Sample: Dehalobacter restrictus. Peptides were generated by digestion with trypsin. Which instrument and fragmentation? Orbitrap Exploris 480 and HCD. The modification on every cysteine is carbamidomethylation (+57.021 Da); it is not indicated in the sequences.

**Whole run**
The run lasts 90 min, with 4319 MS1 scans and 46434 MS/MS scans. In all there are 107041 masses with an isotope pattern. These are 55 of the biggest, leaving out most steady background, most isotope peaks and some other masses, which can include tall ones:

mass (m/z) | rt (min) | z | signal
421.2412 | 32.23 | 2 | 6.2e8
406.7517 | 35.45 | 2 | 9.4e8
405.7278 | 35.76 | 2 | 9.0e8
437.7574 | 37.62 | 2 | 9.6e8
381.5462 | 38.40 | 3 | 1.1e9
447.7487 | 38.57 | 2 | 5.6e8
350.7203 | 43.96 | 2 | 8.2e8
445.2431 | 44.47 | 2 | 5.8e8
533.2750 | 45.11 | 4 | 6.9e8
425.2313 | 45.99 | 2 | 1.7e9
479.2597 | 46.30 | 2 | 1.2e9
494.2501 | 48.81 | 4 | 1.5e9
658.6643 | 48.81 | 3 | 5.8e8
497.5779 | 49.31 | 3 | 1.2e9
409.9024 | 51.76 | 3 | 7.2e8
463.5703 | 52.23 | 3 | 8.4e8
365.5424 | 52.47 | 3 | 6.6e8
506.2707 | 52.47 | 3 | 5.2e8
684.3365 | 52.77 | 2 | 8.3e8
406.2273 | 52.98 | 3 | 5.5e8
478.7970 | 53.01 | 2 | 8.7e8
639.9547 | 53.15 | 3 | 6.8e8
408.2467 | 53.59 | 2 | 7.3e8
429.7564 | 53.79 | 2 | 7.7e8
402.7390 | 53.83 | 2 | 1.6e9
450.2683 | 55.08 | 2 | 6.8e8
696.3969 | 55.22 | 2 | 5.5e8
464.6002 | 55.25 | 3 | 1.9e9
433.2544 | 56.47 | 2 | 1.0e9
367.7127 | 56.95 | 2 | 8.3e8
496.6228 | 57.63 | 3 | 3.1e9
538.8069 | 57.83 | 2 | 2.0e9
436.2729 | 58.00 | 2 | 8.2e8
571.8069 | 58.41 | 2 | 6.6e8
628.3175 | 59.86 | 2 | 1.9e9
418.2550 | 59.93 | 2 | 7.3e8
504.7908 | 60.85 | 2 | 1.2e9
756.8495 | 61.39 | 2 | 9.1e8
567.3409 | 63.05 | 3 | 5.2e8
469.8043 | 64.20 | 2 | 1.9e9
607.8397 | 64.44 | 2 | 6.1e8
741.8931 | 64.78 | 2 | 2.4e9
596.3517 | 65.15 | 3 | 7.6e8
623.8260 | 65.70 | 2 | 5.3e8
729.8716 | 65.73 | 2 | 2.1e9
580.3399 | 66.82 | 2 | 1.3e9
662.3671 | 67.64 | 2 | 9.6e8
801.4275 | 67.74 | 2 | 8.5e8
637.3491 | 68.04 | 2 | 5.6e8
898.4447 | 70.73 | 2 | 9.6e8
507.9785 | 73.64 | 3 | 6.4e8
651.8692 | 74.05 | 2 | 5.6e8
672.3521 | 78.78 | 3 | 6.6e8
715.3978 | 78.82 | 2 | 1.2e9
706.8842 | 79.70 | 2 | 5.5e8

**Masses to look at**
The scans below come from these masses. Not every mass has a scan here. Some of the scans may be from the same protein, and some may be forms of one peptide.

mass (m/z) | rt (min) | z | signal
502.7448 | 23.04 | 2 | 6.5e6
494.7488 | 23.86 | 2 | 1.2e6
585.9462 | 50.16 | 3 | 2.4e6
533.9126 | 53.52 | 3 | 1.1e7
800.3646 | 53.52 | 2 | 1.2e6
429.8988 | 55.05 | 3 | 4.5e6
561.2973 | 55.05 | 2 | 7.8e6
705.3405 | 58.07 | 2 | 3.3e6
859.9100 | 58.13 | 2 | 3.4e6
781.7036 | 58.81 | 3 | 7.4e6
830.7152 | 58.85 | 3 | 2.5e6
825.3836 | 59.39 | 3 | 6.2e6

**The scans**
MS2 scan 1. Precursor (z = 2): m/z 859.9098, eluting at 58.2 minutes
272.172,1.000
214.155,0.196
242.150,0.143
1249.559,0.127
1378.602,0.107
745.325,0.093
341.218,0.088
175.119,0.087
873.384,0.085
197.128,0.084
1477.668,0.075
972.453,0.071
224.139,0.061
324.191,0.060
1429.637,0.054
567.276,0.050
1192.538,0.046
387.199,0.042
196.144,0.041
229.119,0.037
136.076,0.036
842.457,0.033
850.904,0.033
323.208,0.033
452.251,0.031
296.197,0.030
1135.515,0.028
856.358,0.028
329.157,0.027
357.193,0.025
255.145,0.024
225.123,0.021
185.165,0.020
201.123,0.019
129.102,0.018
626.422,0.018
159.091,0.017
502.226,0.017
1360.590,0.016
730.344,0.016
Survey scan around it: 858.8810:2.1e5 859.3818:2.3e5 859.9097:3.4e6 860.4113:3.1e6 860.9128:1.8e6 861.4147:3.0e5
Fragment ions: 136.076 -> immonium Y | 159.091 -> immonium W | 175.119 -> y1 | 201.123 -> int VE-CO | 214.155 -> a2 | 224.139 -> b2-H2O | 225.123 -> b2-NH3 | 229.119 -> int VE | 242.150 -> b2 | 255.145 -> y2-NH3 | 272.172 -> y2 | 323.208 -> b3-H2O | 324.191 -> b3-NH3 | 341.218 -> b3 | 387.199 -> y3 | 452.251 -> b4-H2O | 502.226 -> y4 | 567.276 -> b6-NH3 | 730.344 -> b7-NH3 | 745.325 -> y6 | 850.904 -> precursor-H2O^2+ | 856.358 -> y7-NH3 | 873.384 -> y7 | 972.453 -> y8 | 1135.515 -> y9 | 1192.538 -> y10 | 1249.559 -> y11 | 1360.590 -> y12-H2O | 1378.602 -> y12 | 1429.637 -> b13-H2O | 1477.668 -> y13
Shortlist:
* QLVEGGYVQGWDDPR | 99%
From: Glutamine--tRNA ligase (glnS, A0A857DLR3)

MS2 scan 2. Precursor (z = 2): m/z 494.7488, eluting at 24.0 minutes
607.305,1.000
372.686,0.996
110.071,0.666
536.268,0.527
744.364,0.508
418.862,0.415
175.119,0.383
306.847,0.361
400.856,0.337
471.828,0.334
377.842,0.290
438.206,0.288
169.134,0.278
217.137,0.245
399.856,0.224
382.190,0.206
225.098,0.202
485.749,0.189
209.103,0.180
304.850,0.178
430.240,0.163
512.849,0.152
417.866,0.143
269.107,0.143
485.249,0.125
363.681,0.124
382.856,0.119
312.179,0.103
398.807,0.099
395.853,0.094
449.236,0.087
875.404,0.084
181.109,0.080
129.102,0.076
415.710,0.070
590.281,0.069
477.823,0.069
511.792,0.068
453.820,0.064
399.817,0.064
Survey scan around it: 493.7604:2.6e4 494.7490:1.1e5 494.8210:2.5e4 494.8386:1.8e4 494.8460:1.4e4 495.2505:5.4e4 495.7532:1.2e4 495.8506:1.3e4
Fragment ions: 110.071 -> immonium H | 175.119 -> y1 | 181.109 -> int HA-CO | 209.103 -> int HA | 217.137 -> a2 | 225.098 -> int SH | 269.107 -> int MH | 312.179 -> y2 | 363.681 -> y6-H2O^2+ | 372.686 -> y6^2+ | 382.190 -> b3 | 438.206 -> y7^2+ | 449.236 -> y3 | 536.268 -> y4 | 590.281 -> y5-NH3 | 607.305 -> y5 | 744.364 -> y6 | 875.404 -> y7
Shortlist:
* IMHASHHR | 99%
From: Glutamine--tRNA ligase (glnS, A0A857DLR3)

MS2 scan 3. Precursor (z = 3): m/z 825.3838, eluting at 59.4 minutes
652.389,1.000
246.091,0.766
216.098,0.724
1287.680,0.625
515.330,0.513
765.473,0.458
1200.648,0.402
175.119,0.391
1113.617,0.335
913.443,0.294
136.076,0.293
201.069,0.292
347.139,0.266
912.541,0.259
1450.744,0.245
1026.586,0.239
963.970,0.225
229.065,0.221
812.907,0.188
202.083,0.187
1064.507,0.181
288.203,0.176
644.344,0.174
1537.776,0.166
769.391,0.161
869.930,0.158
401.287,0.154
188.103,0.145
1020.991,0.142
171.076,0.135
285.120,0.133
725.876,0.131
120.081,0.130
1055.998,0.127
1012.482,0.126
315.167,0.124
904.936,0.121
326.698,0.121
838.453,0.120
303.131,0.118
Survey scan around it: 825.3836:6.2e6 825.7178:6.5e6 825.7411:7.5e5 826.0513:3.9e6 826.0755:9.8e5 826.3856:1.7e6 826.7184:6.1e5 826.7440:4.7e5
Fragment ions: 120.081 -> immonium F | 136.076 -> immonium Y | 175.119 -> y1 | 188.103 -> int NT-CO | 202.083 -> int SN | 216.098 -> int NT | 229.065 -> b2-NH3 | 246.091 -> b2 | 285.120 -> int NTS-H2O | 288.203 -> y2 | 303.131 -> int NTS | 326.698 -> y5^2+ | 347.139 -> b3 | 401.287 -> y3 | 515.330 -> y4 | 644.344 -> y11^2+ | 652.389 -> y5 | 725.876 -> y12^2+ | 765.473 -> y6 | 769.391 -> y13^2+ | 812.907 -> y14^2+ | 869.930 -> y15^2+ | 904.936 -> y16-NH3^2+ | 912.541 -> y7 | 913.443 -> y16^2+ | 963.970 -> y17^2+ | 1012.482 -> y18-NH3^2+ | 1020.991 -> y18^2+ | 1026.586 -> y8 | 1055.998 -> y19-NH3^2+ | 1064.507 -> y19^2+ | 1113.617 -> y9 | 1200.648 -> y10 | 1287.680 -> y11 | 1450.744 -> y12 | 1537.776 -> y13
Shortlist:
* MNTSNTSNSSYSSSNFIHNIIR | 99%
From: Glutamine--tRNA ligase (glnS, A0A857DLR3)

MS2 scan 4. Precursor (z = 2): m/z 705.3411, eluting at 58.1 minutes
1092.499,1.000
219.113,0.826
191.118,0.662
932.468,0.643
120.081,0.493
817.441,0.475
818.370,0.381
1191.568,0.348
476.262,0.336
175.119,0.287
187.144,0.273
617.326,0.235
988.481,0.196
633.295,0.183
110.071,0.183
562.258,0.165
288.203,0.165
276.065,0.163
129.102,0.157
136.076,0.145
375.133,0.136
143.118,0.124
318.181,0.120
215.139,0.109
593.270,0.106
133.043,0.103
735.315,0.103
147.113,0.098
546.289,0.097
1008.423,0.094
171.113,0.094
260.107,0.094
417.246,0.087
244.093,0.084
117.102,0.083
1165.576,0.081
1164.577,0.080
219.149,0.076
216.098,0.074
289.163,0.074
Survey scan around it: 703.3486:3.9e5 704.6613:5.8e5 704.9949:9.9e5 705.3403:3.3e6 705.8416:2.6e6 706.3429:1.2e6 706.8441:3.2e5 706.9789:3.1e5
Fragment ions: 120.081 -> immonium F | 133.043 -> immonium C(cam) | 175.119 -> y1 | 191.118 -> a2 | 219.113 -> b2 | 260.107 -> int VC | 276.065 -> int CD | 288.203 -> y2 | 318.181 -> b3 | 375.133 -> int VCD | 417.246 -> y3 | 546.289 -> y4 | 617.326 -> y5 | 817.441 -> y7 | 932.468 -> y8 | 1092.499 -> y9 | 1191.568 -> y10
Shortlist:
* AFVCDLSAEEIR | 99%
From: Glutamine--tRNA ligase (glnS, A0A857DLR3)

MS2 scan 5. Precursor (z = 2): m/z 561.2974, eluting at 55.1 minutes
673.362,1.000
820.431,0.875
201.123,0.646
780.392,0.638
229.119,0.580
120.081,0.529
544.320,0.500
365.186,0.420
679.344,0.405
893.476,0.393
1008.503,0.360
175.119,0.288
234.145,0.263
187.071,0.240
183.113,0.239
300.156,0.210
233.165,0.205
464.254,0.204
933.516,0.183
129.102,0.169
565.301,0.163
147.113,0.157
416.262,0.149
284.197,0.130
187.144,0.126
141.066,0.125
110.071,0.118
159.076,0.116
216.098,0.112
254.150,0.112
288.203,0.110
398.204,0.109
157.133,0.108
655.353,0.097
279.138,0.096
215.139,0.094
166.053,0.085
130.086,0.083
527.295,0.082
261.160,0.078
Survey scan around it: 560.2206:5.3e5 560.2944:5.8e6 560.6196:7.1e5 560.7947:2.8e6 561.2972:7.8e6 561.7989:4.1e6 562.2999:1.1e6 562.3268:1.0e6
Fragment ions: 129.102 -> y1-H2O | 130.086 -> y1-NH3 | 147.113 -> y1 | 187.144 -> int LT-CO | 201.123 -> a2 | 215.139 -> int LT | 216.098 -> int TN | 229.119 -> b2 | 234.145 -> y2 | 365.186 -> y3 | 464.254 -> y4 | 565.301 -> y5 | 679.344 -> y6 | 780.392 -> y7 | 893.476 -> y8 | 1008.503 -> y9
Shortlist:
* LDLTNTVMSK | 99%
From: Glutamine--tRNA ligase (glnS, A0A857DLR3)
Likely interfering peptide: ADLFEQQIR, 2+, precursor 560.29. Ions: 175.119 -> y1 | 187.071 -> b2 | 288.203 -> y2 | 300.156 -> b3 | 416.262 -> y3 | 544.320 -> y4 | 673.362 -> y5 | 820.431 -> y6 | 933.516 -> y7

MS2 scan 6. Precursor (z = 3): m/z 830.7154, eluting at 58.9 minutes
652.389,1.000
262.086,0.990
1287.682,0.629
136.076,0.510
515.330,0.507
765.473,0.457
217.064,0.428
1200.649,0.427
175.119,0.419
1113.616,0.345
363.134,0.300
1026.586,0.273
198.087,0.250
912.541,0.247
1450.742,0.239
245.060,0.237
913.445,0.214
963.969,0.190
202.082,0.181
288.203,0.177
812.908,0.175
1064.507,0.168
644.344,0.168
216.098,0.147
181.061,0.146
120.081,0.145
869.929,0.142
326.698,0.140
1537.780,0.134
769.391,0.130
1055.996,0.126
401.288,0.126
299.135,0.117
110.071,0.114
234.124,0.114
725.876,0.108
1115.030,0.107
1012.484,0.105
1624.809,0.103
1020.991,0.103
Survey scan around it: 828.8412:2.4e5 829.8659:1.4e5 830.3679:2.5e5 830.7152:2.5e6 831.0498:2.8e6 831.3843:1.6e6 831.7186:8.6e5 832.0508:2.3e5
Relative to scan 3, the neutral mass is about 15.99 Da heavier. Shared peaks include that scan's y13, y13^2+, y14^2+, y15^2+, y16^2+, y17^2+, y18^2+ and y19^2+. Shifted by that mass: that scan's b2 to 262.086, b3 to 363.134.
Fragment ions: 110.071 -> immonium H | 120.081 -> immonium F | 136.076 -> immonium Y | 175.119 -> y1 | 198.087 -> b2-CH4SO | 202.082 -> int SN | 216.098 -> int NT | 245.060 -> b2-NH3 | 262.086 -> b2 | 288.203 -> y2 | 299.135 -> b3-CH4SO | 326.698 -> y5^2+ | 363.134 -> b3 | 401.288 -> y3 | 515.330 -> y4 | 644.344 -> y11^2+ | 652.389 -> y5 | 725.876 -> y12^2+ | 765.473 -> y6 | 769.391 -> y13^2+ | 812.908 -> y14^2+ | 869.929 -> y15^2+ | 912.541 -> y7 | 913.445 -> y16^2+ | 963.969 -> y17^2+ | 1012.484 -> y18-NH3^2+ | 1020.991 -> y18^2+ | 1026.586 -> y8 | 1055.996 -> y19-NH3^2+ | 1064.507 -> y19^2+ | 1113.616 -> y9 | 1115.030 -> y20^2+ | 1200.649 -> y10 | 1287.682 -> y11 | 1450.742 -> y12 | 1537.780 -> y13 | 1624.809 -> y14
Shortlist:
* M[Oxidation]NTSNTSNSSYSSSNFIHNIIR | 99%
From: Glutamine--tRNA ligase (glnS, A0A857DLR3)

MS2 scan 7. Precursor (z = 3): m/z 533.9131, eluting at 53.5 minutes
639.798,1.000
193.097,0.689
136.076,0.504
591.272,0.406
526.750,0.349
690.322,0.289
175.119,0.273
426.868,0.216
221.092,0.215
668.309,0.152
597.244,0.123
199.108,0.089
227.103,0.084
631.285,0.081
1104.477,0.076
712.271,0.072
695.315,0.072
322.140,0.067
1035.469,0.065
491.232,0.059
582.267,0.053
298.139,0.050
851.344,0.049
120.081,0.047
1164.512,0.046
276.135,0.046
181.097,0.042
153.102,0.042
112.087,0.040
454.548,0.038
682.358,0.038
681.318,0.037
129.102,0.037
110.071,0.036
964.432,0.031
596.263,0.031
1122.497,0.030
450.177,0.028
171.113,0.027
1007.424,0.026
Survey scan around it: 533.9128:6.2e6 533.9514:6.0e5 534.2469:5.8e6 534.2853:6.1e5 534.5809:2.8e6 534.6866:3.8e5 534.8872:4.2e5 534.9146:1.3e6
Fragment ions: 112.087 -> immonium R-NH3 | 120.081 -> immonium F | 136.076 -> immonium Y | 171.113 -> int TP-CO | 175.119 -> y1 | 181.097 -> int TP-H2O | 193.097 -> a2 | 199.108 -> int TP | 221.092 -> b2 | 227.103 -> int PE | 298.139 -> int PEA | 322.140 -> b3 | 426.868 -> y10^3+ | 450.177 -> y3 | 491.232 -> y7^2+ | 526.750 -> y8^2+ | 582.267 -> y9-H2O^2+ | 591.272 -> y9^2+ | 597.244 -> y4 | 631.285 -> y10-NH3^2+ | 639.798 -> y10^2+ | 681.318 -> y11-H2O^2+ | 690.322 -> y11^2+ | 712.271 -> y5 | 851.344 -> y6-NH3 | 964.432 -> y7-NH3 | 1035.469 -> y8-NH3 | 1164.512 -> y9-NH3
Shortlist:
* GYTPEAIRDFCDR | 99%
From: Glutamine--tRNA ligase (glnS, A0A857DLR3)

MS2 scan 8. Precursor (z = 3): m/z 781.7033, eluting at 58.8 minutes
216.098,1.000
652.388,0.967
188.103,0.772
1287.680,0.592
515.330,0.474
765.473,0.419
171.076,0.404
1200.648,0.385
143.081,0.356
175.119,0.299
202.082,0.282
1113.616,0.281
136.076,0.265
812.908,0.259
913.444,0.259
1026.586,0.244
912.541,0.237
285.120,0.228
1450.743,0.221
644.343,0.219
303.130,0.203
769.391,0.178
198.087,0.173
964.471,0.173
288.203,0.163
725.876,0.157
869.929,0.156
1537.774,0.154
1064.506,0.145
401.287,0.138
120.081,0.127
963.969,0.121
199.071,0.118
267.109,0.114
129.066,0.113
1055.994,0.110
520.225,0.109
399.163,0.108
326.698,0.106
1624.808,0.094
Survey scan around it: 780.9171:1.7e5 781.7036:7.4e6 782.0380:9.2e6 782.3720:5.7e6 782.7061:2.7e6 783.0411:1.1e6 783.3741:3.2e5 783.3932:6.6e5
Relative to scan 3, the neutral mass is about 131.04 Da lighter. Recurring here: that scan's y12^2+, y13, y13^2+, y14^2+, y15^2+, y16^2+, y17^2+ and y19^2+. Shifted by that mass: scan 3's b3 to 216.098 (b2 here).
Fragment ions: 120.081 -> immonium F | 136.076 -> immonium Y | 175.119 -> y1 | 188.103 -> a2 | 198.087 -> b2-H2O | 199.071 -> b2-NH3 | 202.082 -> int SN | 216.098 -> b2 | 285.120 -> b3-H2O | 288.203 -> y2 | 303.130 -> b3 | 326.698 -> y5^2+ | 399.163 -> b4-H2O | 401.287 -> y3 | 515.330 -> y4 | 644.343 -> y11^2+ | 652.388 -> y5 | 725.876 -> y12^2+ | 765.473 -> y6 | 769.391 -> y13^2+ | 812.908 -> y14^2+ | 869.929 -> y15^2+ | 912.541 -> y7 | 913.444 -> y16^2+ | 963.969 -> y17^2+ | 964.471 -> y17^2+ isotope | 1026.586 -> y8 | 1055.994 -> y19-NH3^2+ | 1064.506 -> y19^2+ | 1113.616 -> y9 | 1200.648 -> y10 | 1287.680 -> y11 | 1450.743 -> y12 | 1537.774 -> y13 | 1624.808 -> y14
Shortlist:
* NTSNTSNSSYSSSNFIHNIIR | 99%
From: Glutamine--tRNA ligase (glnS, A0A857DLR3)

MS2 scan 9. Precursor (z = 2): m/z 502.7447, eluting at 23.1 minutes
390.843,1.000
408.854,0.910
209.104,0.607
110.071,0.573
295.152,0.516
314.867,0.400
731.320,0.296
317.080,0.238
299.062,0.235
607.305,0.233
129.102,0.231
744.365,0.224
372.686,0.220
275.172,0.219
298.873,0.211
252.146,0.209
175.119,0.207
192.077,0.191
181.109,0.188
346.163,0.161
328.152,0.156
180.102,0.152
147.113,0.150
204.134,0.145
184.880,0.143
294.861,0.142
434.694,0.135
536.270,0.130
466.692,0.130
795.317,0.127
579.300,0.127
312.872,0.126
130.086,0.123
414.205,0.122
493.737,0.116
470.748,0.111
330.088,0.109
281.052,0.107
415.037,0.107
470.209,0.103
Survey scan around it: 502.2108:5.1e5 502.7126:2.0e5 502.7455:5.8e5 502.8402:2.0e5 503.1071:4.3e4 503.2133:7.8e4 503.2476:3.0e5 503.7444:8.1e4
Against scan 2, the neutral mass is about 15.99 Da heavier. The peaks in common include scan 2's y1, y4, y5, y6 and y6^2+.
Fragment ions: 110.071 -> immonium H | 175.119 -> y1 | 295.152 -> y2-NH3 | 372.686 -> y6^2+ | 470.748 -> precursor-CH4SO^2+ | 493.737 -> precursor-H2O^2+ | 536.270 -> y4 | 607.305 -> y5 | 744.365 -> y6
Shortlist:
* IM[Oxidation]HASHHR | 95%
From: Glutamine--tRNA ligase (glnS, A0A857DLR3)

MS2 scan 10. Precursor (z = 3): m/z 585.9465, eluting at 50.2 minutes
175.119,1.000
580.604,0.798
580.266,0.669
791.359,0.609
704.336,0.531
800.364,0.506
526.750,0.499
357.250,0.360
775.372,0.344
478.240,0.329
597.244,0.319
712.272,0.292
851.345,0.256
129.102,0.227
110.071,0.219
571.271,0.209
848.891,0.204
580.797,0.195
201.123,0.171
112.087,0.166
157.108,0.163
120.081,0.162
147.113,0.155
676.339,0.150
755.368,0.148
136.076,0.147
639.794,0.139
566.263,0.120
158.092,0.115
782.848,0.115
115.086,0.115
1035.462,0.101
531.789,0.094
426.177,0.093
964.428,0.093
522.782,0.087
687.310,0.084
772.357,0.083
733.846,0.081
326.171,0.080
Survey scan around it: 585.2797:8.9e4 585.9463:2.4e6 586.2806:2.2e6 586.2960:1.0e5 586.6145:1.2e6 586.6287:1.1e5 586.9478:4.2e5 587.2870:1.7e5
Against scan 7, this peptide measures about 156.10 Da heavier. Recurring here: scan 7's y1, y4, y5, y8^2+ and y10^2+. Moved by the same mass: that scan's b3 to 478.240 (b4 here).
Fragment ions: 112.087 -> immonium R-NH3 | 120.081 -> immonium F | 136.076 -> immonium Y | 157.108 -> y1-H2O | 158.092 -> y1-NH3 | 175.119 -> y1 | 426.177 -> y6-NH3^2+ | 478.240 -> b4 | 522.782 -> b9^2+ | 526.750 -> y8^2+ | 580.266 -> precursor-NH3^3+ | 580.604 -> precursor-NH3^3+ isotope | 597.244 -> y4 | 639.794 -> y10^2+ | 676.339 -> a6 | 687.310 -> b6-NH3 | 704.336 -> b6 | 712.272 -> y5 | 733.846 -> b12^2+ | 775.372 -> b7 | 782.848 -> b13-NH3^2+ | 791.359 -> b13^2+ | 800.364 -> y13^2+ | 851.345 -> y6-NH3 | 964.428 -> y7-NH3 | 1035.462 -> y8-NH3
Shortlist:
* RGYTPEAIRDFCDR | 99%
From: Glutamine--tRNA ligase (glnS, A0A857DLR3)

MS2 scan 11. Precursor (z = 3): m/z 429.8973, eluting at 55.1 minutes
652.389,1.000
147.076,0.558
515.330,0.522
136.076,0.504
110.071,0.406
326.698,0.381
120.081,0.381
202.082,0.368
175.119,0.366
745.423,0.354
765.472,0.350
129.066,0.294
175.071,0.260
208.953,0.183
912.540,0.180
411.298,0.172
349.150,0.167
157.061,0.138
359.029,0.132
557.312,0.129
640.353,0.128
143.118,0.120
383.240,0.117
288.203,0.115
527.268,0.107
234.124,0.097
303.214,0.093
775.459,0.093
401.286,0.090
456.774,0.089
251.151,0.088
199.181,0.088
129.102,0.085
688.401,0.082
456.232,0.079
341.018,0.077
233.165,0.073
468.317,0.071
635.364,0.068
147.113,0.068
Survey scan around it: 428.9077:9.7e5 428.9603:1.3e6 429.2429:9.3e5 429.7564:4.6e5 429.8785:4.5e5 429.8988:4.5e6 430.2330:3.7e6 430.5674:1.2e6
Against scan 8, the neutral mass is about 1055.42 Da lighter. The peaks in common include scan 8's y1, y2, y3, y4, y5, y5^2+, y6 and y7.
Fragment ions: 110.071 -> immonium H | 120.081 -> immonium F | 147.076 -> a2 | 157.061 -> b2-H2O | 175.071 -> b2 | 175.119 -> y1 | 202.082 -> int SN | 251.151 -> int IH | 288.203 -> y2 | 326.698 -> y5^2+ | 349.150 -> int SNF | 383.240 -> y6^2+ | 401.286 -> y3 | 456.774 -> y7^2+ | 515.330 -> y4 | 557.312 -> y9^2+ | 635.364 -> y5-NH3 | 652.389 -> y5 | 765.472 -> y6 | 912.540 -> y7
Shortlist:
* SSSNFIHNIIR | 99%
From: Glutamine--tRNA ligase (glnS, A0A857DLR3)

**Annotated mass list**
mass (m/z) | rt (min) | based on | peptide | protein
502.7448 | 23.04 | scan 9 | IM[Oxidation]HASHHR | glnS
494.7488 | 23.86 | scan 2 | IMHASHHR | glnS
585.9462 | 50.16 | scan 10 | RGYTPEAIRDFCDR | glnS
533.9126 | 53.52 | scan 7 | GYTPEAIRDFCDR | glnS
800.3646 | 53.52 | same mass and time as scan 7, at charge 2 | GYTPEAIRDFCDR | glnS
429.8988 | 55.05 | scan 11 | SSSNFIHNIIR | glnS
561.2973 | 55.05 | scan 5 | LDLTNTVMSK | glnS
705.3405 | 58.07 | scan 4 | AFVCDLSAEEIR | glnS
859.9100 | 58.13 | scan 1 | QLVEGGYVQGWDDPR | glnS
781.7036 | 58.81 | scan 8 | NTSNTSNSSYSSSNFIHNIIR | glnS
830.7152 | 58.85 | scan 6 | M[Oxidation]NTSNTSNSSYSSSNFIHNIIR | glnS
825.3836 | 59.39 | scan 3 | MNTSNTSNSSYSSSNFIHNIIR | glnS

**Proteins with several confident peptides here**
- Scans 1, 2, 3, 4, 5, 6, 7, 8, 9, 10 and 11: 9 peptides of Glutamine--tRNA ligase (glnS, A0A857DLR3). These scans cover residues 1-22, 126-137, 200-207, 268-277, 282-296 and 306-319 of its 567 residues.